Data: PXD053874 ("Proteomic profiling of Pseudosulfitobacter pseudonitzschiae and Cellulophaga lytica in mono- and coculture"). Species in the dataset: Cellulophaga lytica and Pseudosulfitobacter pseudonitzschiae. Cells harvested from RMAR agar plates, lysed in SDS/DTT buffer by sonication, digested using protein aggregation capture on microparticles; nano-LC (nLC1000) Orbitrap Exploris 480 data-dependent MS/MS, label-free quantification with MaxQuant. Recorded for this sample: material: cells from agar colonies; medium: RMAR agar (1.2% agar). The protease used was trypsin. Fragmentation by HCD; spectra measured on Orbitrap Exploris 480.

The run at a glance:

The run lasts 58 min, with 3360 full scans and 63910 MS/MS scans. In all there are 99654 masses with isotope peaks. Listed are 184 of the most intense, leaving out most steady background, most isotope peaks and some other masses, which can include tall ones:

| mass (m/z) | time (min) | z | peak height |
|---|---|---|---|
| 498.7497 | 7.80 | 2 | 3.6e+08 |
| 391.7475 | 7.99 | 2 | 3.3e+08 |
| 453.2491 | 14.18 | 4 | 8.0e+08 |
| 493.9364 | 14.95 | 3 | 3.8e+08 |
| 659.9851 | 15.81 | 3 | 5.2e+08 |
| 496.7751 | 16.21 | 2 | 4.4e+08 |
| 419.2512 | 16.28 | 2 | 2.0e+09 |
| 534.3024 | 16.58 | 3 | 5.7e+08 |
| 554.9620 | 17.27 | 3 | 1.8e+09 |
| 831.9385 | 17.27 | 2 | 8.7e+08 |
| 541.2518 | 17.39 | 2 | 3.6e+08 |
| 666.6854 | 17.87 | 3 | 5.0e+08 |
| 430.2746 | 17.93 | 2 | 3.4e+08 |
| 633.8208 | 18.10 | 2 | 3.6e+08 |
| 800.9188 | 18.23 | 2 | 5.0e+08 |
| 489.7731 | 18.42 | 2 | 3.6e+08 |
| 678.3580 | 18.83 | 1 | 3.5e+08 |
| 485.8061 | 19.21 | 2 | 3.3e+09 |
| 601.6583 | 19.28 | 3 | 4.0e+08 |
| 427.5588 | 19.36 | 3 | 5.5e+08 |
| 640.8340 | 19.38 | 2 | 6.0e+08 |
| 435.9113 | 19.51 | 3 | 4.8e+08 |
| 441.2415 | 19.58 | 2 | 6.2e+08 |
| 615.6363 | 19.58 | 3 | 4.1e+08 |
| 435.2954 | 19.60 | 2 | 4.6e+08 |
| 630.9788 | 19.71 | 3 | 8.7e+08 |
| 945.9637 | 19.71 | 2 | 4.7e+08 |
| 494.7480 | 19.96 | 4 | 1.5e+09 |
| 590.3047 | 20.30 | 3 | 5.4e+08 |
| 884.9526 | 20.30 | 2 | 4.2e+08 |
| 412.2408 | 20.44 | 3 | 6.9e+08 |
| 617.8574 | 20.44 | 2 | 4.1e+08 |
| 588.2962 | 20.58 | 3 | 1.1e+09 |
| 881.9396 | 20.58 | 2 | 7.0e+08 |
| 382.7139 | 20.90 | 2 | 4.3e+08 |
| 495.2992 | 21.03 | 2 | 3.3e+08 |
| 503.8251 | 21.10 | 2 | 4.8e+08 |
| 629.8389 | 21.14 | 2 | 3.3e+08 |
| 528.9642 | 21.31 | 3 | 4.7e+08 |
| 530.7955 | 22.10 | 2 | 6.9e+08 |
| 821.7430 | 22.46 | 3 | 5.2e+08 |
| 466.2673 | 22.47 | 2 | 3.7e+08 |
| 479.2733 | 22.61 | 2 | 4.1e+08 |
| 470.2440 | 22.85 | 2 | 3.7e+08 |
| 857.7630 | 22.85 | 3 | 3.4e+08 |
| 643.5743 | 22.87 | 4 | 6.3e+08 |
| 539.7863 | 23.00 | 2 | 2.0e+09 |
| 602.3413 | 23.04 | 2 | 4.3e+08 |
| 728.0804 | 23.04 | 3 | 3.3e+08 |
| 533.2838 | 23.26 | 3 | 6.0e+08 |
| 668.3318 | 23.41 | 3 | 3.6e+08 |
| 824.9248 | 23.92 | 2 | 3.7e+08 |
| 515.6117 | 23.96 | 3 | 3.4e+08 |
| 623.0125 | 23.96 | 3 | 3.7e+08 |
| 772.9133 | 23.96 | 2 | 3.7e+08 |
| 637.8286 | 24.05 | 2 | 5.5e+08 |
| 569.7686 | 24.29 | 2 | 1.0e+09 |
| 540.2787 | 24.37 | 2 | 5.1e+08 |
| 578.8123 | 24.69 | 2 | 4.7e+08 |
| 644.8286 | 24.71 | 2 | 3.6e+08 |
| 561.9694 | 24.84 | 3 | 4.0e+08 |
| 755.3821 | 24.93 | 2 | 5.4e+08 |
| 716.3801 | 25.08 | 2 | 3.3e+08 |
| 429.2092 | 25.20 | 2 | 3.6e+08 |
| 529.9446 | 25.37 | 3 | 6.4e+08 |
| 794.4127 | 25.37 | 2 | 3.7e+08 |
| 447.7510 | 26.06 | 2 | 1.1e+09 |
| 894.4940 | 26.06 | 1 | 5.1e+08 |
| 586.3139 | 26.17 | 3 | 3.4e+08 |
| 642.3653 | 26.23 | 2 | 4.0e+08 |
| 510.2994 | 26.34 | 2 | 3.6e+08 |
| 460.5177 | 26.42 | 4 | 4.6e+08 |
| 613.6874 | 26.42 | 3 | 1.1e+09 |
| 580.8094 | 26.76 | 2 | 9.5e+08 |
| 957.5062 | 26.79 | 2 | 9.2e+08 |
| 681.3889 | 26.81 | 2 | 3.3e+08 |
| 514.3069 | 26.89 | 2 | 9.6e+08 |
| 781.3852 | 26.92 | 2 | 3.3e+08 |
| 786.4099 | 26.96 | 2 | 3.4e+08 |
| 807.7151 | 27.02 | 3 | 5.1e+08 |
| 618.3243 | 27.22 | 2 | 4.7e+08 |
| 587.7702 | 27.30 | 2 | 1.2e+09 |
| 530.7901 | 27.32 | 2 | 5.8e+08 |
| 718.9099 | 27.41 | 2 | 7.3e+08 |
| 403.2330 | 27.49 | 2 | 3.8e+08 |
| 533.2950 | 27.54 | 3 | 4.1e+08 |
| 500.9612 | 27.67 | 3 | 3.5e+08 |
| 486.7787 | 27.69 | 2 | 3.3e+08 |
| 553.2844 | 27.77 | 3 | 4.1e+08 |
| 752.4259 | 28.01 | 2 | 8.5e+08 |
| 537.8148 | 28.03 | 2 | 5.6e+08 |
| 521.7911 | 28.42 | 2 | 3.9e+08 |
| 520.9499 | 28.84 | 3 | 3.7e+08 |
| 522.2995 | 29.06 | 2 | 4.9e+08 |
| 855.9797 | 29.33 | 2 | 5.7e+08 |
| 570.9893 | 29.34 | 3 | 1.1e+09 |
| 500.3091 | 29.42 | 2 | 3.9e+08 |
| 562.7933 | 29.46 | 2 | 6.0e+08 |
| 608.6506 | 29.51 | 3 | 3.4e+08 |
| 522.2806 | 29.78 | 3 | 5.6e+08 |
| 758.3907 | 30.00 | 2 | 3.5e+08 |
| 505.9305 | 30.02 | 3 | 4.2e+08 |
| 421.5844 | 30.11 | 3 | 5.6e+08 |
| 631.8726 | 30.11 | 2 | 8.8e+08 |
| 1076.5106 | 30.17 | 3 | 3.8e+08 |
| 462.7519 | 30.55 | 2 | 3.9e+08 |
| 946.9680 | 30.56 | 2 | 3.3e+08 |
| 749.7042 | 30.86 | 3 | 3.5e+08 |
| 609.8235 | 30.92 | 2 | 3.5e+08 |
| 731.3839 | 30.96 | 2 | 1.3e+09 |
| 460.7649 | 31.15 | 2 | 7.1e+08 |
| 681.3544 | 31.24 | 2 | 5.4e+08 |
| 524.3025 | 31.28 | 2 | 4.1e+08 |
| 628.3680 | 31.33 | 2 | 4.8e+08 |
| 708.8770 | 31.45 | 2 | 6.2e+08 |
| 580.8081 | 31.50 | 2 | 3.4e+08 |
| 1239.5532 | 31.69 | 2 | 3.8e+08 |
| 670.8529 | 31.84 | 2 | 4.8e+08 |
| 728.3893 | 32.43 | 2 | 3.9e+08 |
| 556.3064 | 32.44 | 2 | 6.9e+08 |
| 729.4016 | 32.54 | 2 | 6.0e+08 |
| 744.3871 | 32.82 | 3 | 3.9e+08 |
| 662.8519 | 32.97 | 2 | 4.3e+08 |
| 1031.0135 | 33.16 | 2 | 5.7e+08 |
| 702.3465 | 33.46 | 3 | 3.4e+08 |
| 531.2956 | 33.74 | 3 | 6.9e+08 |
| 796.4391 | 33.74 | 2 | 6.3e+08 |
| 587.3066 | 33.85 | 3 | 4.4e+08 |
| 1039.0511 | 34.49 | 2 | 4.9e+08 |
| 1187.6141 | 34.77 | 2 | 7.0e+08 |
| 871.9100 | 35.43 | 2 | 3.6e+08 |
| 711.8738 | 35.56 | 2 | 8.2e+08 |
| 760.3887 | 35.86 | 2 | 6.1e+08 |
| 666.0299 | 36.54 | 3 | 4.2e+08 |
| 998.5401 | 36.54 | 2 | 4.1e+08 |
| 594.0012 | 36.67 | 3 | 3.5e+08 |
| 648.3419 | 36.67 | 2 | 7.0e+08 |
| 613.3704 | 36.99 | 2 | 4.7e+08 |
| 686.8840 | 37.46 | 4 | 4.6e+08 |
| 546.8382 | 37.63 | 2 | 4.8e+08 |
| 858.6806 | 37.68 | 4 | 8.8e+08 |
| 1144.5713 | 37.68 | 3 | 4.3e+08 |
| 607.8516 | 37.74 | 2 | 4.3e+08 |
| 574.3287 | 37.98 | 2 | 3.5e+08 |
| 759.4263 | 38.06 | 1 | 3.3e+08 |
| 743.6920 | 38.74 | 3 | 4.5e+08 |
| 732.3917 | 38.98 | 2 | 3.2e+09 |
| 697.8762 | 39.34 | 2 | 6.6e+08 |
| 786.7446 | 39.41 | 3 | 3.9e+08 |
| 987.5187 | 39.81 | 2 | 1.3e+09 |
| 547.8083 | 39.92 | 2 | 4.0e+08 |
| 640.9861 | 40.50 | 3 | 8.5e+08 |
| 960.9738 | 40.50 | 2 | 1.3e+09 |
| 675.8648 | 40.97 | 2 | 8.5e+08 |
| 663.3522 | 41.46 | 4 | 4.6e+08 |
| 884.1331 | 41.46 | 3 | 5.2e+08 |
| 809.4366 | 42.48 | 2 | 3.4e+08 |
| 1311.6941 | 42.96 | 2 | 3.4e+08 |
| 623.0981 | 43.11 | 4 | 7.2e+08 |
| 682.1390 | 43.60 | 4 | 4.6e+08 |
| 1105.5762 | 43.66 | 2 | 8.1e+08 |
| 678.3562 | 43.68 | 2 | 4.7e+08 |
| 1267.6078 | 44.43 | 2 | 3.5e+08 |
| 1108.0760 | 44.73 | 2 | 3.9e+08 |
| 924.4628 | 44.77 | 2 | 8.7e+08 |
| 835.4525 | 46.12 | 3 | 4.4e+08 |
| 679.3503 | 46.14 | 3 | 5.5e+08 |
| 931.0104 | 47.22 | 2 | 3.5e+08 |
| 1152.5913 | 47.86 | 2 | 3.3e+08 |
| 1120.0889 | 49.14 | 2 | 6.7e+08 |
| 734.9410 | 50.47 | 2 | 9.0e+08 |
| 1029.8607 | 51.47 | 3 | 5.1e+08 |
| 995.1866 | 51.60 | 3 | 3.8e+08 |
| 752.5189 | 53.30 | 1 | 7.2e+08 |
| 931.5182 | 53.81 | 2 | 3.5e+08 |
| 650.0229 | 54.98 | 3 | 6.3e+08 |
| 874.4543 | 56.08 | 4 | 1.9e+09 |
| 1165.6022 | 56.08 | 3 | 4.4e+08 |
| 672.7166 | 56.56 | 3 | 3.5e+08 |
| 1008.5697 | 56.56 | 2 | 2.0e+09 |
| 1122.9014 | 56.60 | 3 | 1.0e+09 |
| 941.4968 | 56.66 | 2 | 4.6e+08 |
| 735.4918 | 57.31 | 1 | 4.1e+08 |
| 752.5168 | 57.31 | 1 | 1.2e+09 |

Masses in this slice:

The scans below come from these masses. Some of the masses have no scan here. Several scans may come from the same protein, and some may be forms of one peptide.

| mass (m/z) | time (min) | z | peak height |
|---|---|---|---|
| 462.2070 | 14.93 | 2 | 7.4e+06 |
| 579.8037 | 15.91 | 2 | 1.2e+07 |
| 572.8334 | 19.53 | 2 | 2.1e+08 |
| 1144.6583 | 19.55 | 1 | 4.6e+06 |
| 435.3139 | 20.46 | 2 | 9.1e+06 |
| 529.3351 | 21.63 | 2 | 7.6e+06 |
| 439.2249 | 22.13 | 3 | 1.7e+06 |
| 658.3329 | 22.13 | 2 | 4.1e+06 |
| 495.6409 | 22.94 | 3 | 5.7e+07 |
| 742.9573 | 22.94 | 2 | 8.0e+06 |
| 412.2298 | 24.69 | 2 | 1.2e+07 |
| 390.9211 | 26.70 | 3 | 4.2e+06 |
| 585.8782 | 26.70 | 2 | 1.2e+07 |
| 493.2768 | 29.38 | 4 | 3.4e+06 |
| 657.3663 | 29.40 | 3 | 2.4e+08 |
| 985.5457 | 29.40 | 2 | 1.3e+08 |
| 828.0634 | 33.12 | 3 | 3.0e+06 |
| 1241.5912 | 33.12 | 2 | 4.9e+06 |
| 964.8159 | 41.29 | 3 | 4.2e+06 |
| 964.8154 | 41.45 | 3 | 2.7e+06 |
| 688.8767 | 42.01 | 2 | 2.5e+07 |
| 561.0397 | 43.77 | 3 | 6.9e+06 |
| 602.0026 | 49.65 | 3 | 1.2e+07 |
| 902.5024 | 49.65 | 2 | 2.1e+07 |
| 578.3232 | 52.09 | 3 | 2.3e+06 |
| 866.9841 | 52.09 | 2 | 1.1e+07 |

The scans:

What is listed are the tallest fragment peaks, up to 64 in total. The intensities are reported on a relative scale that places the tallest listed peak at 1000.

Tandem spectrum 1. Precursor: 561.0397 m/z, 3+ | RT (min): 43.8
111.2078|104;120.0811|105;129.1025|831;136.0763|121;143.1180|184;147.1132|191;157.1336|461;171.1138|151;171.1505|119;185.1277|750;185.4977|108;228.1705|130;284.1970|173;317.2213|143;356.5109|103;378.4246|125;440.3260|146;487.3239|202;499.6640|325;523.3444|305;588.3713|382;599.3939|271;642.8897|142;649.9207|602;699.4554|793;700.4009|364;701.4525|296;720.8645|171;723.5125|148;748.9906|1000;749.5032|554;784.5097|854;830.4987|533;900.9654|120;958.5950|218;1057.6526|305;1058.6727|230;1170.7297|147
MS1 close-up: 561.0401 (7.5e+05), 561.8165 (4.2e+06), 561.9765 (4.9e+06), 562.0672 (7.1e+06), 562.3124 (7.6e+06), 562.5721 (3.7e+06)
Peak labels:
147.1132 y1 +K
317.2213 y3 +GL
487.3239 y5 +GL
588.3713 y6 +T
701.4525 y7 +L
830.4987 y8 +E
958.5950 y9 +K
1057.6526 y10 +V
1170.7297 y11 +L
649.9207 y12 2+ +K
699.4554 y13 2+ +V
748.9906 y14 2+ +V
499.6640 y14 3+
784.5097 y15 2+ +A
523.3444 y15 3+
185.1277 b2 +LA
284.1970 b3 +V
723.5125 b7
129.1025 y1-H2O
157.1336 a2
143.1180 internal-AV-CO
171.1138 internal-AV
228.1705 internal-VK
440.3260 internal-VVKL
Top candidate: LAVVKLVKELTGLGLK
Certainty: 99%

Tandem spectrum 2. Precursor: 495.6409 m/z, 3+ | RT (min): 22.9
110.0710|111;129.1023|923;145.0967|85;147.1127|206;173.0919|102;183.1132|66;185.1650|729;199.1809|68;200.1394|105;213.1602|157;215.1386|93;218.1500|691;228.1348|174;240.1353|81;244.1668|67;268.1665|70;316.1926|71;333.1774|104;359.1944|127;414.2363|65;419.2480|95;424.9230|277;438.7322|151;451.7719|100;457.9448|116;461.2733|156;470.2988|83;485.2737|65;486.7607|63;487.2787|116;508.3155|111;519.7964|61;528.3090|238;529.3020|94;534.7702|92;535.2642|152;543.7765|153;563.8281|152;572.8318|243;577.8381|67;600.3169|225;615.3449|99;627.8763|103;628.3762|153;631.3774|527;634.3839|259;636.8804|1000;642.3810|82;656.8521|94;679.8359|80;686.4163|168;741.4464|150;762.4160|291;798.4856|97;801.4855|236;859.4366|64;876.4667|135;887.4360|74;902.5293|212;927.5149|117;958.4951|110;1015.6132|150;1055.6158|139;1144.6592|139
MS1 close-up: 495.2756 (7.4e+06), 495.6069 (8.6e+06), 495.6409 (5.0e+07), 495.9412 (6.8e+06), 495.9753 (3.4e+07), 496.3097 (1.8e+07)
Peak labels:
147.1127 y1 +K
218.1500 y2 +A
333.1774 y3 +D
461.2733 y4 +K
631.3774 y6 +GL
316.1926 y6 2+
801.4855 y8 +GL
902.5293 y9 +T
451.7719 y9 2+
1015.6132 y10 +L
508.3155 y10 2+
1144.6592 y11 +E
572.8318 y11 2+
636.8804 y12 2+ +K
424.9230 y12 3+
686.4163 y13 2+ +V
457.9448 y13 3+
213.1602 b2 +LV
470.2988 b4 +KE
741.4464 b7 +LTG
634.3839 b12 2+
129.1023 y1-H2O
200.1394 y2-H2O
563.8281 y11-H2O 2+
627.8763 y12-H2O 2+
628.3762 y12-NH3 2+
185.1650 a2
215.1386 internal-LT
228.1348 internal-GLG
414.2363 internal-GLKD
Top candidate: LVKELTGLGLKDAK
Certainty: 99%

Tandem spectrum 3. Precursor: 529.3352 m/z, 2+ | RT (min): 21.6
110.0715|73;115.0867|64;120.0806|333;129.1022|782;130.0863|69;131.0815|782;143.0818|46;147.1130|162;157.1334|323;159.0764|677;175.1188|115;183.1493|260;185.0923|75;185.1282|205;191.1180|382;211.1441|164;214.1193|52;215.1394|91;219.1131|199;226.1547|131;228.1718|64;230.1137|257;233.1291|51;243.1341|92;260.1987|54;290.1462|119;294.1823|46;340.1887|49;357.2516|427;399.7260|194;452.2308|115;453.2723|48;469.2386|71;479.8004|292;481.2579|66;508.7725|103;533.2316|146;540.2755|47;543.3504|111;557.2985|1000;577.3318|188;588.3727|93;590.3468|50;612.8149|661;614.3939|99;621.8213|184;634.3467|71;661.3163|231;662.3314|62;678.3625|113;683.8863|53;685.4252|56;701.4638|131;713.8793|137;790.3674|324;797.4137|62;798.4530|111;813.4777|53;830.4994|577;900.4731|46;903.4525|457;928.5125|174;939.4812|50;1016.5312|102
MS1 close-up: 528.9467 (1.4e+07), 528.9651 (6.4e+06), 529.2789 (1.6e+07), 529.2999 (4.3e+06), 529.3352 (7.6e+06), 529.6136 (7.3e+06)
Relative to scan 1, the neutral mass is about 623.44 Da lighter. The peaks in common include that scan's y1, y6, y7 and y8.
Peak labels:
147.1130 y1 +K
260.1987 y2 +L
588.3727 y6
701.4638 y7 +L
830.4994 y8 +E
479.8004 y9 2+ +K
228.1718 b2 +VK
129.1022 y1-H2O
130.0863 y1-NH3
813.4777 y8-NH3
211.1441 b2-NH3
340.1887 b3-NH3
453.2723 b4-NH3
Top candidate: VKELTGLGLK
Certainty: 90%

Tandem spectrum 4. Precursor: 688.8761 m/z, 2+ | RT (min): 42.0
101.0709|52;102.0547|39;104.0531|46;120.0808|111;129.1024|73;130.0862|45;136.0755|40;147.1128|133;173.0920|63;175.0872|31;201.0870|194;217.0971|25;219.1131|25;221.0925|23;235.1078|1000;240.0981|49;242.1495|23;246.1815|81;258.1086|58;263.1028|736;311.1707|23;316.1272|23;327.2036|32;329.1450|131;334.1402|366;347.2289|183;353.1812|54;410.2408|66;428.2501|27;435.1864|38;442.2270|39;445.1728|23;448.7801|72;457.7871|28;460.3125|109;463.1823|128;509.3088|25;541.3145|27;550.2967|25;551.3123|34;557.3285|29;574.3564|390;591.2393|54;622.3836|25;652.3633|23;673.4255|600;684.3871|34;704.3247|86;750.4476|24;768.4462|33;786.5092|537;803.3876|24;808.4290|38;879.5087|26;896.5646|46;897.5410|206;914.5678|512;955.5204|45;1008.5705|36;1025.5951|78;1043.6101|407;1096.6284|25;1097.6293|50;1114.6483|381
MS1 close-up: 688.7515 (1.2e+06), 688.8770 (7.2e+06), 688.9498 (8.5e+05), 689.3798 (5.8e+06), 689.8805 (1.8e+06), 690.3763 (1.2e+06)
Peak labels:
147.1128 y1 +K
246.1815 y2 +V
347.2289 y3 +T
460.3125 y4 +L
574.3564 y5 +N
673.4255 y6 +V
786.5092 y7 +L
914.5678 y8 +Q
457.7871 y8 2+
1043.6101 y9 +E
1114.6483 y10 +A
263.1028 b2 +DF
334.1402 b3 +A
463.1823 b4 +E
591.2393 b5 +Q
704.3247 b6 +L
803.3876 b7 +V
129.1024 y1-H2O
130.0862 y1-NH3
557.3285 y5-NH3
896.5646 y8-H2O
897.5410 y8-NH3
448.7801 y8-H2O 2+
1025.5951 y9-H2O
1096.6284 y10-H2O
1097.6293 y10-NH3
316.1272 b3-H2O
445.1728 b4-H2O
235.1078 a2
435.1864 a4
173.0920 internal-AE-CO
201.0870 internal-AE
219.1131 internal-FA
240.0981 internal-EQ-H2O
242.1495 internal-QL
258.1086 internal-EQ
327.2036 internal-LVN
329.1450 internal-AEQ
428.2501 internal-VNLT
442.2270 internal-AEQL
101.0709 imm Q
102.0547 imm E
120.0808 imm F
Top candidate: DFAEQLVNLTVK
Certainty: 99%

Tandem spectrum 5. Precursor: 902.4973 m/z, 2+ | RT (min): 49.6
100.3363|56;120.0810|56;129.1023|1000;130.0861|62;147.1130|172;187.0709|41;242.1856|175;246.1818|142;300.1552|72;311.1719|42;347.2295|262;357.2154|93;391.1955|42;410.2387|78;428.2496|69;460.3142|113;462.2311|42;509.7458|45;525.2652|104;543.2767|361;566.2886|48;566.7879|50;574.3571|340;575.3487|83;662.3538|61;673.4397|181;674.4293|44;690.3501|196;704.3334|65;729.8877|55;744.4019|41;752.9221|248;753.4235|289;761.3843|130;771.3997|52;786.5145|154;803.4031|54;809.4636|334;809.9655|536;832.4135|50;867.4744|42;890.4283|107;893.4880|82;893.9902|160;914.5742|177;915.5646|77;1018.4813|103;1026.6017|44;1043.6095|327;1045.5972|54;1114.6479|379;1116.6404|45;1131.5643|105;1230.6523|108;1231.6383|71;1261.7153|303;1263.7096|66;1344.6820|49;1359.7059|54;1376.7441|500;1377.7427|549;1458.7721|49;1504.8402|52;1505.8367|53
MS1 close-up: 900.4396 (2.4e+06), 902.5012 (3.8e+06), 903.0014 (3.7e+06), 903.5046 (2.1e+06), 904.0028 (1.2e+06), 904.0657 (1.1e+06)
Relative to scan 4, the neutral mass is about 427.24 Da heavier. Recurring here: that scan's y2, y3, y4, y5, y7, y8, y9 and y10. Shifted by that mass: that scan's b2 to 690.3501 (b6 here), b3 to 761.3843 (b7 here), b4 to 890.4283 (b8 here), b5 to 1018.4813 (b9 here), b6 to 1131.5643 (b10 here).
Peak labels:
147.1130 y1 +K
246.1818 y2 +V
347.2295 y3 +T
460.3142 y4 +L
574.3571 y5 +N
786.5145 y7 +LV
914.5742 y8 +Q
1043.6095 y9 +E
1114.6479 y10 +A
1261.7153 y11 +F
1376.7441 y12 +D
1504.8402 y13 +K
752.9221 y13 2+
809.4636 y14 2+ +L
187.0709 b2 +AD
300.1552 b3 +L
428.2496 b4 +K
543.2767 b5 +D
690.3501 b6 +F
761.3843 b7 +A
890.4283 b8 +E
1018.4813 b9 +Q
509.7458 b9 2+
1131.5643 b10 +L
566.2886 b10 2+
1344.6820 b12 +VN
129.1023 y1-H2O
130.0861 y1-NH3
1359.7059 y12-NH3
744.4019 y13-NH3 2+
410.2387 b4-H2O
525.2652 b5-H2O
771.3997 b14-NH3 2+
662.3538 a6
893.4880 prec-H2O 2+
893.9902 prec-NH3 2+
242.1856 internal-LK
357.2154 internal-DLK
391.1955 internal-KDF
120.0810 imm F
566.7879 b10 2+ M+1
753.4235 y13 2+ M+1
809.9655 y14 2+ M+1
1377.7427 y12 M+1
1505.8367 y13 M+1
Top candidate: ADLKDFAEQLVNLTVK
Certainty: 99%

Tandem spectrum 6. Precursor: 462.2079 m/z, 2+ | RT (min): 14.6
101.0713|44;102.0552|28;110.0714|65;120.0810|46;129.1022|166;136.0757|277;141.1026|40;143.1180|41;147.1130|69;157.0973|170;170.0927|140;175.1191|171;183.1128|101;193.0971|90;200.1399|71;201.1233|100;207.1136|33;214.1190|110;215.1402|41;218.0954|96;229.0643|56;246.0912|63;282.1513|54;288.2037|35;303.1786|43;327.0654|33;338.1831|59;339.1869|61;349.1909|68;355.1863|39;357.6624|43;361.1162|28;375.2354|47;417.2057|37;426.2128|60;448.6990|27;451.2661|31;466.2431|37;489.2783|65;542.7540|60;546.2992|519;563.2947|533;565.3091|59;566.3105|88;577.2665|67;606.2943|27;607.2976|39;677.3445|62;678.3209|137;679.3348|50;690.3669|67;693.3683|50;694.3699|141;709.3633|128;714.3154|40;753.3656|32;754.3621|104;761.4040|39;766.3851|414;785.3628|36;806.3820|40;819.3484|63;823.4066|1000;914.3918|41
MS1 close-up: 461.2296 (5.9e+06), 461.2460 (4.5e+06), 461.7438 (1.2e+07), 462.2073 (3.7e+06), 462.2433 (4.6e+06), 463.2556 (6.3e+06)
Peak labels: no assignments
Top candidate: no peptide assigned

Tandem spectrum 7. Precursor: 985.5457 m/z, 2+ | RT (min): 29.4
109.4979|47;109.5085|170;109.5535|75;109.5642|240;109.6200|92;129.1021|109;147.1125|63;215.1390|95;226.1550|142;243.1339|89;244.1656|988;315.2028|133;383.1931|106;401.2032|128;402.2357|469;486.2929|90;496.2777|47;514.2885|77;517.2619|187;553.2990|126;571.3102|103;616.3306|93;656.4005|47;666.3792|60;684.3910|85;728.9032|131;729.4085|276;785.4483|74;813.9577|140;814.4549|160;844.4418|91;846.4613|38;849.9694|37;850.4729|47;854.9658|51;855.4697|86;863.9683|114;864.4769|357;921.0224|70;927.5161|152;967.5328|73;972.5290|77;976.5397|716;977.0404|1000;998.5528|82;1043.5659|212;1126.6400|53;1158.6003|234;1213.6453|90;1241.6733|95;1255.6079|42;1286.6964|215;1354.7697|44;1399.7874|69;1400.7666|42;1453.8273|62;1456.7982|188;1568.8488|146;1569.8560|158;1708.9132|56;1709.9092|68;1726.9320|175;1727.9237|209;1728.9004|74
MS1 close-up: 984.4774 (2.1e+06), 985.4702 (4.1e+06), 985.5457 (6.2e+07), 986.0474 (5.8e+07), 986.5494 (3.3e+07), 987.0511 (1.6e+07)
Peak labels:
147.1125 y1 +K
244.1656 y2 +P
315.2028 y3 +A
402.2357 y4 +S
517.2619 y5 +D
616.3306 y6 +V
729.4085 y7 +I
844.4418 y8 +D
972.5290 y9 +K
1043.5659 y10 +A
1158.6003 y11 +D
1286.6964 y12 +K
1399.7874 y13 +L
1456.7982 y14 +G
728.9032 y14 2+
785.4483 y15 2+ +L
813.9577 y16 2+ +G
864.4769 y17 2+ +T
921.0224 y18 2+ +L
243.1339 b2 +EL
401.2032 b4 +TG
514.2885 b5 +L
571.3102 b6 +G
684.3910 b7 +L
927.5161 b9 +KD
998.5528 b10 +A
1126.6400 b11 +K
1241.6733 b12 +D
1354.7697 b13 +I
1453.8273 b14 +V
1568.8488 b15 +D
1726.9320 b17 +SA
863.9683 b17 2+
129.1021 y1-H2O
226.1550 y2-H2O
855.4697 y17-H2O 2+
383.1931 b4-H2O
496.2777 b5-H2O
553.2990 b6-H2O
666.3792 b7-H2O
1708.9132 b17-H2O
1709.9092 b17-NH3
854.9658 b17-H2O 2+
215.1390 a2
486.2929 a5
656.4005 a7
976.5397 prec-H2O 2+
977.0404 prec-NH3 2+
814.4549 y16 2+ M+1
1569.8560 b15 M+1
1727.9237 b17 M+1
Top candidate: ELTGLGLKDAKDIVDSAPK
Certainty: 99%

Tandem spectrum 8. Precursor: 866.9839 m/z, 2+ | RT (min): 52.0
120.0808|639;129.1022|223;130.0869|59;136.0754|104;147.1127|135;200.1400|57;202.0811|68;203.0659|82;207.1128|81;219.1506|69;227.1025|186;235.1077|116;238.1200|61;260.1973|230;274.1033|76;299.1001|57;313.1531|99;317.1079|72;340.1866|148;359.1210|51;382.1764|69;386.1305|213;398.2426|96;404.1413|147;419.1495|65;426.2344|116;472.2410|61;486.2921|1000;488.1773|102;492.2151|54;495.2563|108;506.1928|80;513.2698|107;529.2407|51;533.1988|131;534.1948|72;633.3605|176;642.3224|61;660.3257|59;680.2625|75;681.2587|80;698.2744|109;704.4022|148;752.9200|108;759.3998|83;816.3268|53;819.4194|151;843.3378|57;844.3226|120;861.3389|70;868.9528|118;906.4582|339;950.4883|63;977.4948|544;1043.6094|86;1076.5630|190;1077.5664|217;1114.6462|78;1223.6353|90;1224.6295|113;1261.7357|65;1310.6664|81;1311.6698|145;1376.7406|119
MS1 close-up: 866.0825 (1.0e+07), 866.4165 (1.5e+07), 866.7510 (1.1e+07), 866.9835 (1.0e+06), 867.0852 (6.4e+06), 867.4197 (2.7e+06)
Compared with scan 5, this peptide measures about 71.03 Da lighter. The peaks in common include that scan's y1, y9, y10, y12 and y13 2+. Moved by the same mass: scan 5's b5 to 472.2410 (b4 here).
Peak labels:
147.1127 y1 +K
1043.6094 y9
1114.6462 y10 +A
1376.7406 y12 +DF
752.9200 y13 2+ +K
472.2410 b4
129.1022 y1-H2O
130.0869 y1-NH3
340.1866 b3-NH3
120.0808 imm F
Top candidate: DLKDFAEQLVNLTVK
Certainty: 85%

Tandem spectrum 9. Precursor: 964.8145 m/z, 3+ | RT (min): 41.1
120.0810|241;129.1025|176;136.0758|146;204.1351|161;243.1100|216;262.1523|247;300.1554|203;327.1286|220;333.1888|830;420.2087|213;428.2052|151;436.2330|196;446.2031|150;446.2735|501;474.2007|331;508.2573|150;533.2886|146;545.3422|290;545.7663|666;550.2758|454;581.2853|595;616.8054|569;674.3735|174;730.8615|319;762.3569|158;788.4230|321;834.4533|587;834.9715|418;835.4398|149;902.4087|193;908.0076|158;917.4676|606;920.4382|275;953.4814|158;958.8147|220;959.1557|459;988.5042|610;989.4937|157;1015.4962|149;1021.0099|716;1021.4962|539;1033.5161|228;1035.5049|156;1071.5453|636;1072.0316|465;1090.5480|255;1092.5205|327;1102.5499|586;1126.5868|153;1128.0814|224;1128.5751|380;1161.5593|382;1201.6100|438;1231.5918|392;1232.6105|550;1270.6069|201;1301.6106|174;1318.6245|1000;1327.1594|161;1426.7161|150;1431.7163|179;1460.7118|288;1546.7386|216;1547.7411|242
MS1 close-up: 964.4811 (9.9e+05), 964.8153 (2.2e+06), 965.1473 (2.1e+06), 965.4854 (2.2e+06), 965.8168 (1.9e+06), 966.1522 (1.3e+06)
Peak labels:
262.1523 y2 +SR
333.1888 y3 +A
446.2735 y4 +I
545.3422 y5 +V
674.3735 y6 +E
788.4230 y7 +N
917.4676 y8 +E
988.5042 y9 +A
1102.5499 y10 +N
1231.5918 y11 +E
1318.6245 y12 +S
1431.7163 y13 +I
1546.7386 y14 +D
436.2330 b4
550.2758 b5 +N
762.3569 b7 +PD
920.4382 b9 +GT
1033.5161 b10 +L
1090.5480 b11 +G
545.7663 b11 2+
1161.5593 b12 +A
581.2853 b12 2+
1232.6105 b13 +A
616.8054 b13 2+
1460.7118 b15 +LD
730.8615 b15 2+
1301.6106 y12-NH3
902.4087 b9-H2O
1015.4962 b10-H2O
508.2573 b10-H2O 2+
958.8147 prec-NH3 3+
300.1554 internal-ALD
327.1286 internal-NPD
959.1557 prec-NH3 3+ M+1
1547.7411 y14 M+1
Top candidate: ANHINPDGTLGAALDISENAENEVIASR isolated at M+1
Certainty: 90%

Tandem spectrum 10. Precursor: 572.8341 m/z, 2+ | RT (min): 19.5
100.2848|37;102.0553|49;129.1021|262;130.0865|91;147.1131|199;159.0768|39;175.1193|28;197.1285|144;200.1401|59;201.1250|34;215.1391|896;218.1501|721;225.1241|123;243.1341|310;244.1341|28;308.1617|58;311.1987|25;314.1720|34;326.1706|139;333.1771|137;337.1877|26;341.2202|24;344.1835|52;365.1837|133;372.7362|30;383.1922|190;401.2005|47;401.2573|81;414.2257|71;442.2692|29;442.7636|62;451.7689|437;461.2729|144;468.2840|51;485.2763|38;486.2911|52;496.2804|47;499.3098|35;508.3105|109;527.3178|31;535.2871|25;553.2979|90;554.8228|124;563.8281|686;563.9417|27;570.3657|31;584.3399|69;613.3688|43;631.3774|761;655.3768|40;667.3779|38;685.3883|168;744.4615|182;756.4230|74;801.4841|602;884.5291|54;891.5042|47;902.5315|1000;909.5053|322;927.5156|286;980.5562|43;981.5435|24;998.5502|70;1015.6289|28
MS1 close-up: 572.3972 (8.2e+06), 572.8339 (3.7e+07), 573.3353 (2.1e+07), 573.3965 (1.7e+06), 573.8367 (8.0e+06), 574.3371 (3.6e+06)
Compared with scan 2, this peptide measures about 340.25 Da lighter. The peaks in common include that scan's y2, y3, y4, y6, y8, y9, y9 2+ and y10 2+. Moved by the same mass: scan 2's b7 to 401.2005 (b4 here).
Peak labels:
147.1131 y1 +K
218.1501 y2 +A
333.1771 y3 +D
461.2729 y4 +K
631.3774 y6 +GL
744.4615 y7 +L
372.7362 y7 2+
801.4841 y8 +G
902.5315 y9 +T
451.7689 y9 2+
508.3105 y10 2+ +L
243.1341 b2 +EL
344.1835 b3 +T
401.2005 b4 +G
927.5156 b9
998.5502 b10 +A
129.1021 y1-H2O
130.0865 y1-NH3
200.1401 y2-H2O
201.1250 y2-NH3
613.3688 y6-H2O
884.5291 y9-H2O
442.7636 y9-H2O 2+
499.3098 y10-H2O 2+
225.1241 b2-H2O
326.1706 b3-H2O
383.1922 b4-H2O
496.2804 b5-H2O
553.2979 b6-H2O
909.5053 b9-H2O
102.0553 a1
215.1391 a2
563.8281 prec-H2O 2+
159.0768 internal-TG
341.2202 internal-GLGL
Top candidate: ELTGLGLKDAK
Certainty: 99%

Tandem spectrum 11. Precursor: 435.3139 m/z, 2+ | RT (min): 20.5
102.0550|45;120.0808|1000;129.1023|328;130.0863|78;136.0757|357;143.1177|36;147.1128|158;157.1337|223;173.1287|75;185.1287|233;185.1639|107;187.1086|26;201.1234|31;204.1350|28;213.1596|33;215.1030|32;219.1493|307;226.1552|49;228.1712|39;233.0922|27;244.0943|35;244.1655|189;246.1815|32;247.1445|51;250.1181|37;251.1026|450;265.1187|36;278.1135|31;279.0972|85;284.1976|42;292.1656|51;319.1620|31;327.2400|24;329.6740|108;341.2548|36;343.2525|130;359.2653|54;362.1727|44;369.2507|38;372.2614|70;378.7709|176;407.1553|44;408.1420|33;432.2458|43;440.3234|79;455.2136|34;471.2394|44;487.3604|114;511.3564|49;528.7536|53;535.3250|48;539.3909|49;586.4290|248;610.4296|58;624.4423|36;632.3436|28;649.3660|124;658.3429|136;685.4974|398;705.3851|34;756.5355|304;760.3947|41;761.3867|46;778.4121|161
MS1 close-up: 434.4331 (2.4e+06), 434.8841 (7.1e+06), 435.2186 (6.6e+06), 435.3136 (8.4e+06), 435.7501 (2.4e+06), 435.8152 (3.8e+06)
Relative to scan 1, this peptide measures about 811.48 Da lighter. Shared peaks include scan 1's b2, b3 and y1. Shifted by that mass, divided by the ion's charge: that scan's y14 2+ to 343.2525 (y6 2+ here), y15 2+ to 378.7709 (y7 2+ here).
Peak labels:
147.1128 y1 +K
246.1815 y2 +V
359.2653 y3 +L
487.3604 y4 +K
586.4290 y5 +V
685.4974 y6 +V
343.2525 y6 2+
756.5355 y7 +A
378.7709 y7 2+
185.1287 b2 +LA
284.1976 b3 +V
511.3564 b5 +VK
624.4423 b6 +L
129.1023 y1-H2O
130.0863 y1-NH3
228.1712 y2-H2O
341.2548 y3-H2O
157.1337 a2
327.2400 internal-VVK
440.3234 internal-VVKL
Top candidate: LAVVKLVK
Certainty: 99%
Another precursor seems to contribute: FVDYENYKPK (3+), giving y2 244.1655, b2 247.1445, b3 362.1727, y3 372.2614, y4 535.3250, y5 649.3660, y6 778.4121

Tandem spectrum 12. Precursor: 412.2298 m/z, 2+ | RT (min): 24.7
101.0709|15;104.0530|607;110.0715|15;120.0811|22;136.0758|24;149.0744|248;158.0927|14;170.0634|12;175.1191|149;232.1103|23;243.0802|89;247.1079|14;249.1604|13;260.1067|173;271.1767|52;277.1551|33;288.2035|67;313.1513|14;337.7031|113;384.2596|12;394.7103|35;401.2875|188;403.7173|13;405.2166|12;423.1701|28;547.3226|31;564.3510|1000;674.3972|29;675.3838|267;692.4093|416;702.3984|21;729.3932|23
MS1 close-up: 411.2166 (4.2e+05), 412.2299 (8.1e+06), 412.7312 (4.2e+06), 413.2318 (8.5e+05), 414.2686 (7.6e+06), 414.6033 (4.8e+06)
Peak labels:
175.1191 y1 +R
288.2035 y2 +L
401.2875 y3 +I
564.3510 y4 +Y
692.4093 y6 +GA
260.1067 b3 +MGA
423.1701 b4 +Y
158.0927 y1-NH3
271.1767 y2-NH3
384.2596 y3-NH3
547.3226 y4-NH3
675.3838 y6-NH3
232.1103 a3
403.7173 prec-NH3 2+
249.1604 internal-YI-CO
277.1551 internal-YI
405.2166 internal-GAYI
104.0530 imm M
136.0758 imm Y
Top candidate: MGAYILR
Certainty: 99%

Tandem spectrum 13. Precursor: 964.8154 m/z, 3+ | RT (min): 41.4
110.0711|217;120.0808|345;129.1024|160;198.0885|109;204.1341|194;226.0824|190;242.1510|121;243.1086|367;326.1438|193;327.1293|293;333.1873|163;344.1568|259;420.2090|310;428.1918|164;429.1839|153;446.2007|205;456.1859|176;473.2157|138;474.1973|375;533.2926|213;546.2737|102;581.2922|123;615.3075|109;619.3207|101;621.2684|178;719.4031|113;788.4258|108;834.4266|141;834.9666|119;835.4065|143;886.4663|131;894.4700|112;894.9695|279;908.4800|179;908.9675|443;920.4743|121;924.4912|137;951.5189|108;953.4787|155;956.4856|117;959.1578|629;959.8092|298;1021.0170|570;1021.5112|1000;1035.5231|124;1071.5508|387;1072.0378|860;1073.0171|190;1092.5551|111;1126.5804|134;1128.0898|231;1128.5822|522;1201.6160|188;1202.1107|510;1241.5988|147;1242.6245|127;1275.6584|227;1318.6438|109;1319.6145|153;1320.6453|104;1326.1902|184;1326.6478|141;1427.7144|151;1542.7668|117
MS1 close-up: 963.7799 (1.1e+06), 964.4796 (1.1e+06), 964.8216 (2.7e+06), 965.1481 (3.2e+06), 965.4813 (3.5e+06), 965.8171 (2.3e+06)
Peak labels:
204.1341 y2 +GK
420.2090 y4 +TD
533.2926 y5 +I
719.4031 y7 +SV
1126.5804 y10 +YPF
1241.5988 y11 +D
1021.0170 y19 2+
1071.5508 y20 2+ +T
1128.0898 y21 2+ +I
1201.6160 y22 2+ +F
243.1086 b2 +QN
344.1568 b3 +T
129.1024 y1-H2O
226.0824 b2-NH3
326.1438 b3-H2O
327.1293 b3-NH3
473.2157 b4-H2O
474.1973 b4-NH3
621.2684 b5-NH3
834.4266 b7-H2O
835.4065 b7-NH3
959.1578 prec-NH3 3+
120.0808 imm F
1021.5112 y19 2+ M+1
1128.5822 y21 2+ M+1
1202.1107 y22 2+ M+1
Top candidate: QNTFFITPTTTVDGKDYPFSVITDGK
Certainty: 90%

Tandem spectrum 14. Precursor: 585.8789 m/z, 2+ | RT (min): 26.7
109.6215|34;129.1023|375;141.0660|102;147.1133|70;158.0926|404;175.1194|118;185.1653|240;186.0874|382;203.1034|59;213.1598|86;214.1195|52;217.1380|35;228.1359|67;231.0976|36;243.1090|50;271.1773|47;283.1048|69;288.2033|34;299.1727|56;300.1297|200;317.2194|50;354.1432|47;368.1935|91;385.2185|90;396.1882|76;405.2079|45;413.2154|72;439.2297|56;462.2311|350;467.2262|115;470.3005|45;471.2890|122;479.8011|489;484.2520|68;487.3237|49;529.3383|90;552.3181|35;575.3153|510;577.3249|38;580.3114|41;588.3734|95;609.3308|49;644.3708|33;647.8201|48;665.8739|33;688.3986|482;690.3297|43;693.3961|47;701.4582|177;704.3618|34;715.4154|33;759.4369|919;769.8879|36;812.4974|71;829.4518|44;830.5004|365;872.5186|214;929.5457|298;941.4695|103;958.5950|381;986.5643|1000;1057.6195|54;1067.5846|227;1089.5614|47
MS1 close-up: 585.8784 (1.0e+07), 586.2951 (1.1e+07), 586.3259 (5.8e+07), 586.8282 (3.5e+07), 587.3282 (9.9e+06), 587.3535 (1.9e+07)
Compared with scan 3, this peptide measures about 113.09 Da heavier. Recurring here: that scan's y1, y6, y7, y8 and y9 2+.
Peak labels:
147.1133 y1 +K
317.2194 y3 +GL
487.3237 y5 +GL
588.3734 y6 +T
701.4582 y7 +L
830.5004 y8 +E
958.5950 y9 +K
479.8011 y9 2+
529.3383 y10 2+ +V
213.1598 b2 +LV
470.3005 b4 +KE
129.1023 y1-H2O
812.4974 y8-H2O
471.2890 y9-NH3 2+
185.1653 a2
228.1359 internal-GLG
Top candidate: LVKELTGLGLK
Certainty: 99%
Another precursor seems to contribute: NAGGLAIIGTER (2+), giving y1 175.1194, b2 186.0874, b3 243.1090, b4 300.1297, y3 405.2079, b5 413.2154, y4 462.2311, b6 484.2520, y5 575.3153, y6 688.3986, y7 759.4369, y8 872.5186, y9 929.5457, y10 986.5643

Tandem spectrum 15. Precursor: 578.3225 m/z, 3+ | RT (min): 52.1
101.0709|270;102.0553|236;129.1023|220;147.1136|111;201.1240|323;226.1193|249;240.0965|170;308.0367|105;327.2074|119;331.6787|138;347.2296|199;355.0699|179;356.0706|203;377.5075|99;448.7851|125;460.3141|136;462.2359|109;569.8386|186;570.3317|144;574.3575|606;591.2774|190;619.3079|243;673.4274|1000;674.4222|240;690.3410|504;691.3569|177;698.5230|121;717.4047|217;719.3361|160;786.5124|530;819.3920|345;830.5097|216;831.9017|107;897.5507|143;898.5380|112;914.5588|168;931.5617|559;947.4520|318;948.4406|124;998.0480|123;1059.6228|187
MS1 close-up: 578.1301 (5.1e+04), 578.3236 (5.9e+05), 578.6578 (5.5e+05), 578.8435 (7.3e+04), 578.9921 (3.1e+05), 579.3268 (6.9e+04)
Compared with scan 5, this peptide measures about 71.03 Da lighter. Shared peaks include scan 5's y1, y3, y4, y5, y7 and y8. Shifted by that mass: that scan's b6 to 619.3079 (b5 here), b7 to 690.3410 (b6 here), b8 to 819.3920 (b7 here), b9 to 947.4520 (b8 here).
Peak labels:
147.1136 y1 +K
347.2296 y3 +TV
460.3141 y4 +L
574.3575 y5 +N
673.4274 y6 +V
786.5124 y7 +L
914.5588 y8 +Q
619.3079 b5
690.3410 b6 +A
819.3920 b7 +E
947.4520 b8 +Q
129.1023 y1-H2O
897.5507 y8-NH3
448.7851 y8-H2O 2+
201.1240 a2
462.2359 internal-KDFA
101.0709 imm Q
102.0553 imm E
Top candidate: DLKDFAEQLVNLTVK
Certainty: 99%

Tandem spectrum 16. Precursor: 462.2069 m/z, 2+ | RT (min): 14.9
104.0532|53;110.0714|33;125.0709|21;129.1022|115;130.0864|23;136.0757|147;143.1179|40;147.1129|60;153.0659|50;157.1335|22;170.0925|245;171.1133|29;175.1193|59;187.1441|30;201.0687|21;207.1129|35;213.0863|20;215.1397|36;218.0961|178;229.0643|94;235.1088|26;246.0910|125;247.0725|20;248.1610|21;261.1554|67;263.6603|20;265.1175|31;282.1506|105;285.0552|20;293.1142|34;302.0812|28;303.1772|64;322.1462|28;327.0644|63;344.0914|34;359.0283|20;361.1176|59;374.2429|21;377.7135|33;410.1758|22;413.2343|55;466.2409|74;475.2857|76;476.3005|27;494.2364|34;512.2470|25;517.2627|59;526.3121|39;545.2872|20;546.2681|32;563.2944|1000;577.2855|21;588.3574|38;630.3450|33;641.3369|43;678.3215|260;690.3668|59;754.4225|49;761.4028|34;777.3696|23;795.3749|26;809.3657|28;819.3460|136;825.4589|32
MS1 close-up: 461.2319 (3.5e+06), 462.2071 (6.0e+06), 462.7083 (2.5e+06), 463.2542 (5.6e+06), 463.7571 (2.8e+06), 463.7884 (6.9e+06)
Peak labels: no assignments
Top candidate: no reliable match

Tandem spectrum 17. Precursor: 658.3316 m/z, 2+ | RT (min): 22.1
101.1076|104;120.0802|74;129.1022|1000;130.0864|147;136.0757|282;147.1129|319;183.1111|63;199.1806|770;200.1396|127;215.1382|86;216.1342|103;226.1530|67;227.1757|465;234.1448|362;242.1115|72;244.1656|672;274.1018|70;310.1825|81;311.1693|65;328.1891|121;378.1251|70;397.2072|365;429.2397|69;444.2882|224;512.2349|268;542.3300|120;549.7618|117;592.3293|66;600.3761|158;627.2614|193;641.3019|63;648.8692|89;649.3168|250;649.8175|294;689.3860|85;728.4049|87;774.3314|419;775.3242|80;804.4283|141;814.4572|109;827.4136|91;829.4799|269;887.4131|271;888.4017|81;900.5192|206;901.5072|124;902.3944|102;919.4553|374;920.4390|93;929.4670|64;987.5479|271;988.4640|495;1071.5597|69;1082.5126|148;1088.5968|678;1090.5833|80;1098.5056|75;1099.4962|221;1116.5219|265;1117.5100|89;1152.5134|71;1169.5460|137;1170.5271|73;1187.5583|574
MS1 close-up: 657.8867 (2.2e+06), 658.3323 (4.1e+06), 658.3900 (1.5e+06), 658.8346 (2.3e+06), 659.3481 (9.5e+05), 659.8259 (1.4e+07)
Peak labels:
147.1129 y1 +K
234.1448 y2 +S
397.2072 y3 +Y
512.2349 y4 +D
627.2614 y5 +D
774.3314 y6 +F
887.4131 y7 +L
988.4640 y8 +T
1116.5219 y9 +Q
1187.5583 y10 +A
200.1396 b2 +KA
542.3300 b5 +QTL
804.4283 b7 +FD
919.4553 b8 +D
1082.5126 b9 +Y
1169.5460 b10 +S
129.1022 y1-H2O
130.0864 y1-NH3
216.1342 y2-H2O
1098.5056 y9-H2O
1099.4962 y9-NH3
549.7618 y9-H2O 2+
1170.5271 y10-NH3
183.1111 b2-NH3
311.1693 b3-NH3
1152.5134 b10-NH3
101.1076 a1
649.8175 prec-NH3 2+
215.1382 internal-TL
120.0802 imm F
136.0757 imm Y
Top candidate: KAQTLFDDYSK
Certainty: 99%

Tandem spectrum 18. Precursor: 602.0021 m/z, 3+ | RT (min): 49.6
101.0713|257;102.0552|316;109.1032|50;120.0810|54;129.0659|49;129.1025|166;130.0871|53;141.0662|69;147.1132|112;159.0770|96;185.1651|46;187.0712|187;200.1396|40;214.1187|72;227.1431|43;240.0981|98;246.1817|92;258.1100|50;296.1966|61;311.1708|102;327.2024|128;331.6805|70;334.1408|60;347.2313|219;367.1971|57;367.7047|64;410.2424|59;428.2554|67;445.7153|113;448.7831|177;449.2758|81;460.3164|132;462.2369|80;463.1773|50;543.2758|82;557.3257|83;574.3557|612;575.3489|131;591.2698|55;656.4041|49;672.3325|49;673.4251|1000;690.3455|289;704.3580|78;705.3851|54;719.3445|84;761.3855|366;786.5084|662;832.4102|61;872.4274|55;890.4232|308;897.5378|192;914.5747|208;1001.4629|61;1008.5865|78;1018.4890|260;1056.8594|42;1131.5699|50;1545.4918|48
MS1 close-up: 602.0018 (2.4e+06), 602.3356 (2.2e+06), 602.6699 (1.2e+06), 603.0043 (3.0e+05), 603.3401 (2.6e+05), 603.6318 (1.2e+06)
Same neutral mass as scan 5, at another charge and at about the same time. The peaks in common include scan 5's b10, y1, y2, y3, y4, y5, y7 and y8.
Peak labels:
147.1132 y1 +K
246.1817 y2 +V
347.2313 y3 +T
460.3164 y4 +L
574.3557 y5 +N
673.4251 y6 +V
786.5084 y7 +L
914.5747 y8 +Q
187.0712 b2 +AD
428.2554 b4 +LK
543.2758 b5 +D
690.3455 b6 +F
761.3855 b7 +A
890.4232 b8 +E
445.7153 b8 2+
1018.4890 b9 +Q
1131.5699 b10 +L
129.1025 y1-H2O
130.0871 y1-NH3
557.3257 y5-NH3
656.4041 y6-NH3
897.5378 y8-NH3
448.7831 y8-H2O 2+
449.2758 y8-NH3 2+
410.2424 b4-H2O
672.3325 b6-H2O
872.4274 b8-H2O
1001.4629 b9-NH3
159.0770 a2
214.1187 internal-VN
240.0981 internal-EQ-H2O
258.1100 internal-EQ
327.2024 internal-LVN
334.1408 internal-DFA
462.2369 internal-KDFA
101.0713 imm Q
102.0552 imm E
120.0810 imm F
Top candidate: ADLKDFAEQLVNLTVK
Certainty: 99%

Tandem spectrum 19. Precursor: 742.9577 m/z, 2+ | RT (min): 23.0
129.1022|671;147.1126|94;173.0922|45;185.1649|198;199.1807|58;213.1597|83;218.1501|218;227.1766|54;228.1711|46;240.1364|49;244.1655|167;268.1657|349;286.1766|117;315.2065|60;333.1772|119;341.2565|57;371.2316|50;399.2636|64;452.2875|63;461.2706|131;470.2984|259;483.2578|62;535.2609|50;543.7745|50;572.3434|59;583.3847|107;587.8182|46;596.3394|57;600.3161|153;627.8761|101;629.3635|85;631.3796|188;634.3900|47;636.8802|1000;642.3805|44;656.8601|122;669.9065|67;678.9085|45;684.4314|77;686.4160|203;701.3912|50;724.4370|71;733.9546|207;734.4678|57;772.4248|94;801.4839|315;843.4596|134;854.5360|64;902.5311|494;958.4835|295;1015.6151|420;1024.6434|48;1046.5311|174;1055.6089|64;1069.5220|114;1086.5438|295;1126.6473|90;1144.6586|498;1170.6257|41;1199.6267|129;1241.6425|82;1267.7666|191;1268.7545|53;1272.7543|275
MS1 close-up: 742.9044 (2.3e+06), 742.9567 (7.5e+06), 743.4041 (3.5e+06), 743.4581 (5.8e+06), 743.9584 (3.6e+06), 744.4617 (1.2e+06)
Same neutral mass as scan 2, in a different charge state and at about the same time. Shared peaks include that scan's y4, y6, y8, y9, y10, y11, y12 2+ and y13 2+.
Peak labels:
147.1126 y1 +K
218.1501 y2 +A
333.1772 y3 +D
461.2706 y4 +K
631.3796 y6 +GL
801.4839 y8 +GL
902.5311 y9 +T
1015.6151 y10 +L
1144.6586 y11 +E
1272.7543 y12 +K
636.8802 y12 2+
686.4160 y13 2+ +V
213.1597 b2 +LV
341.2565 b3 +K
470.2984 b4 +E
583.3847 b5 +L
684.4314 b6 +T
371.2316 b7 2+ +G
854.5360 b8 +L
1024.6434 b10 +GL
1267.7666 b12 +KD
634.3900 b12 2+
669.9065 b13 2+ +A
129.1022 y1-H2O
1126.6473 y11-H2O
627.8761 y12-H2O 2+
452.2875 b4-H2O
185.1649 a2
733.9546 prec-H2O 2+
228.1711 internal-VK
Top candidate: LVKELTGLGLKDAK
Certainty: 99%

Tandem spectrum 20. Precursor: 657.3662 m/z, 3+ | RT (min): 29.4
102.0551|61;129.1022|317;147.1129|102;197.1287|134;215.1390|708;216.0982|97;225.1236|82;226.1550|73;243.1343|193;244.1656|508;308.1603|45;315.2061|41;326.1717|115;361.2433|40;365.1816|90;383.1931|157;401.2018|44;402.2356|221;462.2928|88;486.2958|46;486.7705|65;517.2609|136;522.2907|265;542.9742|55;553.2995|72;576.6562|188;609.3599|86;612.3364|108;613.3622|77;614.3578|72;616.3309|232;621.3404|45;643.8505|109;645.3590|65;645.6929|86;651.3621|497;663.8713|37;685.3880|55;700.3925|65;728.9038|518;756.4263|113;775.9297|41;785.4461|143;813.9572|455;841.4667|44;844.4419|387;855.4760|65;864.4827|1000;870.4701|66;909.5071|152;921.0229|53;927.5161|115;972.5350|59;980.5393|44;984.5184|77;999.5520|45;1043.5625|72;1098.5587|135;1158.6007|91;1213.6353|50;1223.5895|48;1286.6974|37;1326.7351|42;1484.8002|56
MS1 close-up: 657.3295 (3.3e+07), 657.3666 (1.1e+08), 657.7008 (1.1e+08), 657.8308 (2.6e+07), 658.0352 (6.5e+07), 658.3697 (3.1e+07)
Same neutral mass as scan 7, at another charge and at about the same time. Recurring here: scan 7's y9, y11, y12, y14 2+, y15 2+, y16 2+, y17 2+ and y18 2+.
Peak labels:
147.1129 y1 +K
244.1656 y2 +P
315.2061 y3 +A
402.2356 y4 +S
517.2609 y5 +D
616.3309 y6 +V
844.4419 y8 +DI
972.5350 y9 +K
486.7705 y9 2+
522.2907 y10 2+ +A
1158.6007 y11 +D
1286.6974 y12 +K
643.8505 y12 2+
700.3925 y13 2+ +L
728.9038 y14 2+ +G
785.4461 y15 2+ +L
813.9572 y16 2+ +G
542.9742 y16 3+
864.4827 y17 2+ +T
576.6562 y17 3+
921.0229 y18 2+ +L
243.1343 b2 +EL
401.2018 b4 +TG
927.5161 b9
621.3404 b12 2+ +AKD
129.1022 y1-H2O
226.1550 y2-H2O
855.4760 y17-H2O 2+
225.1236 b2-H2O
326.1717 b3-H2O
383.1931 b4-H2O
553.2995 b6-H2O
909.5071 b9-H2O
980.5393 b10-H2O
612.3364 b12-H2O 2+
775.9297 b15-H2O 2+
102.0551 a1
215.1390 a2
651.3621 prec-H2O 3+
Top candidate: ELTGLGLKDAKDIVDSAPK
Certainty: 99%
Another precursor seems to contribute: TNNNNFFTTIK (2+), giving b2 216.0982, y3 361.2433, y4 462.2928, y5 609.3599, y6 756.4263, y7 870.4701, y8 984.5184, y9 1098.5587

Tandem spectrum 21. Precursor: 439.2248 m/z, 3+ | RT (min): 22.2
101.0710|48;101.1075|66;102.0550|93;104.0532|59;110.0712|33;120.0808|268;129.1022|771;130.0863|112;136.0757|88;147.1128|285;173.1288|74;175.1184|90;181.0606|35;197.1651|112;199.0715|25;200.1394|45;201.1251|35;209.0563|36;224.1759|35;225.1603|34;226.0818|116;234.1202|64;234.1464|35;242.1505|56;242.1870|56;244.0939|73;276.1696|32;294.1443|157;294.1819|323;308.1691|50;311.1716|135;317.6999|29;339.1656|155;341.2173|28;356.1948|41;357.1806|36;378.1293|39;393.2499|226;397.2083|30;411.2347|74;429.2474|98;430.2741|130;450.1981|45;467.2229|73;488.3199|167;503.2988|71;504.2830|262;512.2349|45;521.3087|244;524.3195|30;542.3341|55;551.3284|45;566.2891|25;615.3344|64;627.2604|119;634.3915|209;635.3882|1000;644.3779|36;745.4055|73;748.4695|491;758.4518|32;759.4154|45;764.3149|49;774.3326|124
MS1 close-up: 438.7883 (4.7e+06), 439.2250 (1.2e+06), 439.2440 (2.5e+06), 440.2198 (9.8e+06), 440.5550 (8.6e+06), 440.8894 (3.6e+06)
Same neutral mass as scan 17, in a different charge state and at about the same time. The peaks in common include that scan's b2, b5, y1, y2, y3, y4, y5 and y6.
Peak labels:
147.1128 y1 +K
234.1464 y2 +S
397.2083 y3 +Y
512.2349 y4 +D
627.2604 y5 +D
774.3326 y6 +F
200.1394 b2 +KA
429.2474 b4 +QT
542.3341 b5 +L
129.1022 y1-H2O
130.0863 y1-NH3
311.1716 b3-NH3
411.2347 b4-H2O
524.3195 b5-H2O
101.1075 a1
378.1293 internal-FDD
101.0710 imm Q
120.0808 imm F
136.0757 imm Y
Top candidate: KAQTLFDDYSK
Certainty: 99%

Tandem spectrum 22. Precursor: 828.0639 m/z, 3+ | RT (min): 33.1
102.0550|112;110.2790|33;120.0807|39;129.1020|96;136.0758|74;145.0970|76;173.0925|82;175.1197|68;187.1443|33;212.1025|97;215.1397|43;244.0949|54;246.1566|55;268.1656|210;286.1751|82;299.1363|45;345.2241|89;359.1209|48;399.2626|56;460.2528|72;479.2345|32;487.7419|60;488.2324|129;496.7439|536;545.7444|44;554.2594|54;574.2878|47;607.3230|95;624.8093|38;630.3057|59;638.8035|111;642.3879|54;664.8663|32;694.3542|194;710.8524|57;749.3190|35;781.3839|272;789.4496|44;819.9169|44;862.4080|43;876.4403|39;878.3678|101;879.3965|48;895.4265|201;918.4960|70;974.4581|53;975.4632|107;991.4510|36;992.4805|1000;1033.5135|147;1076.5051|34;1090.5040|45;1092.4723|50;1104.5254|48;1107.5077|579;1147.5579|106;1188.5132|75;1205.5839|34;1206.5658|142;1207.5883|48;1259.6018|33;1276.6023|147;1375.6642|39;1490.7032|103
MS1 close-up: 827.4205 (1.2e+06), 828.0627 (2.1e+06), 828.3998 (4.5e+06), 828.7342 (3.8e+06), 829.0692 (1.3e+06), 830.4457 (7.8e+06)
Peak labels:
175.1197 y1 +R
246.1566 y2 +A
345.2241 y3 +V
460.2528 y4 +D
607.3230 y5 +F
694.3542 y6 +S
781.3839 y7 +S
895.4265 y8 +N
992.4805 y9 +P
496.7439 y9 2+
1107.5077 y10 +D
554.2594 y10 2+
1206.5658 y11 +V
173.0925 b2 +AT
286.1751 b3 +L
399.2626 b4 +I
642.3879 b6 +KD
789.4496 b7 +F
918.4960 b8 +E
1033.5135 b9 +D
1147.5579 b10 +N
574.2878 b10 2+
1276.6023 b11 +E
638.8035 b11 2+
1375.6642 b12 +V
1490.7032 b13 +D
974.4581 y9-H2O
975.4632 y9-NH3
487.7419 y9-H2O 2+
488.2324 y9-NH3 2+
545.7444 y10-NH3 2+
1090.5040 y19-NH3 2+
268.1656 b3-H2O
1259.6018 b11-NH3
630.3057 b11-NH3 2+
145.0970 a2
187.1443 internal-TL-CO
212.1025 internal-PN
215.1397 internal-TL
244.0949 internal-NE
299.1363 internal-PNS
359.1209 internal-EDN
102.0550 imm E
120.0807 imm F
Top candidate: ATLIKDFEDNEVDPNSSFDVAR
Certainty: 99%

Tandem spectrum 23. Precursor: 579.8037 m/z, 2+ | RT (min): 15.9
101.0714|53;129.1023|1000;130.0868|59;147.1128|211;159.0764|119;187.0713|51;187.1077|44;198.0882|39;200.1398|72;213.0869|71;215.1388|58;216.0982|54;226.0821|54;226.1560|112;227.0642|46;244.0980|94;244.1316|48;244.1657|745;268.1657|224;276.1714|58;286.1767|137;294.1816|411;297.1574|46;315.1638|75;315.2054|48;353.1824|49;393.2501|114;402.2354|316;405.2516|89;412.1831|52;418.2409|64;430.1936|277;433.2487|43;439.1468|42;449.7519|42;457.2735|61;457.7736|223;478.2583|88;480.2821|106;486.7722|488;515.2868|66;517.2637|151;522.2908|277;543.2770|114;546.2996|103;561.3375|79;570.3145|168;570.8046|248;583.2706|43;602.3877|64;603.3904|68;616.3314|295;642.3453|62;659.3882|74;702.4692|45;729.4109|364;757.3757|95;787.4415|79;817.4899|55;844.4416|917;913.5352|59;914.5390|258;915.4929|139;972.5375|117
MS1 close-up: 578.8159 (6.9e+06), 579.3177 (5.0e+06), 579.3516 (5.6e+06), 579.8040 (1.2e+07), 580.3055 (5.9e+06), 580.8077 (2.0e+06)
Relative to scan 20, the neutral mass is about 811.48 Da lighter. Recurring here: scan 20's y3, y4, y5, y6, y8, y9, y9 2+ and y10 2+.
Peak labels:
147.1128 y1 +K
244.1657 y2 +P
315.2054 y3 +A
402.2354 y4 +S
517.2637 y5 +D
616.3314 y6 +V
729.4109 y7 +I
844.4416 y8 +D
972.5375 y9 +K
486.7722 y9 2+
522.2908 y10 2+ +A
187.0713 b2 +DA
315.1638 b3 +K
430.1936 b4 +D
543.2770 b5 +I
642.3453 b6 +V
757.3757 b7 +D
129.1023 y1-H2O
130.0868 y1-NH3
226.1560 y2-H2O
478.2583 y9-NH3 2+
297.1574 b3-H2O
412.1831 b4-H2O
159.0764 a2
515.2868 a5
570.8046 prec-H2O 2+
200.1398 internal-AK
244.1316 internal-KD
Top candidate: DAKDIVDSAPK
Certainty: 99%

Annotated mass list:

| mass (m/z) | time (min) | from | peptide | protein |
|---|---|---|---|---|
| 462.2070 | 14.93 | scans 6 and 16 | unassigned | - |
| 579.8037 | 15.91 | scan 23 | DAKDIVDSAPK | rplL |
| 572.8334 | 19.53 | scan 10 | ELTGLGLKDAK | rplL |
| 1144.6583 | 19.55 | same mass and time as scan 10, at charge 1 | ELTGLGLKDAK | rplL |
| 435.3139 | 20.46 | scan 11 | LAVVKLVK | rplL |
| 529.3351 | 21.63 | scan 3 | VKELTGLGLK | rplL |
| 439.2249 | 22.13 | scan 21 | KAQTLFDDYSK | Lipoprotein (F0RGD9) |
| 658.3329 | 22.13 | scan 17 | KAQTLFDDYSK | Lipoprotein (F0RGD9) |
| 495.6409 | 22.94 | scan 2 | LVKELTGLGLKDAK | rplL |
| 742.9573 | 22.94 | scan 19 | LVKELTGLGLKDAK | rplL |
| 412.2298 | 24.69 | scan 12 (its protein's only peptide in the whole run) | MGAYILR | yejB (rests on one peptide) |
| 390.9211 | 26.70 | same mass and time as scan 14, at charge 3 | LVKELTGLGLK | rplL |
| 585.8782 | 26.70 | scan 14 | LVKELTGLGLK | rplL |
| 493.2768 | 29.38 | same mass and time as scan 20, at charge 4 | ELTGLGLKDAKDIVDSAPK | rplL |
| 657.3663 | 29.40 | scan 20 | ELTGLGLKDAKDIVDSAPK | rplL |
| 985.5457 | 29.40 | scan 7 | ELTGLGLKDAKDIVDSAPK | rplL |
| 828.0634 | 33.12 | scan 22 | ATLIKDFEDNEVDPNSSFDVAR | Lipoprotein (F0RGD9) |
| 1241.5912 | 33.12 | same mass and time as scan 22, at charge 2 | ATLIKDFEDNEVDPNSSFDVAR | Lipoprotein (F0RGD9) |
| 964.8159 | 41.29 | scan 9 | ANHINPDGTLGAALDISENAENEVIASR isolated at M+1 | PKD/Chitinase domain-containing protein (F0RI25) |
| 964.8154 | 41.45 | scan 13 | QNTFFITPTTTVDGKDYPFSVITDGK | Lipoprotein (F0RGD9) |
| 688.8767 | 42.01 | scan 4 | DFAEQLVNLTVK | rplL |
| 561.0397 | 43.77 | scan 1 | LAVVKLVKELTGLGLK | rplL |
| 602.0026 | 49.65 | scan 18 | ADLKDFAEQLVNLTVK | rplL |
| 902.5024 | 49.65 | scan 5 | ADLKDFAEQLVNLTVK | rplL |
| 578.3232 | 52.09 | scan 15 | DLKDFAEQLVNLTVK | rplL |
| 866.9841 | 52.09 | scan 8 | DLKDFAEQLVNLTVK | rplL |

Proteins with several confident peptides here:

- Scans 1, 2, 3, 4, 5, 7, 8, 10, 11, 14, 15, 18, 19, 20 and 23: 11 peptides of Large ribosomal subunit protein bL12 (rplL, F0RA31). These scans cover residues 2-17 and 71-97 of its 125 residues.
- Scans 13, 17, 21 and 22: 3 peptides of Lipoprotein (Celly_2310, F0RGD9). These scans cover residues 51-61, 64-85 and 133-158 of its 213 residues.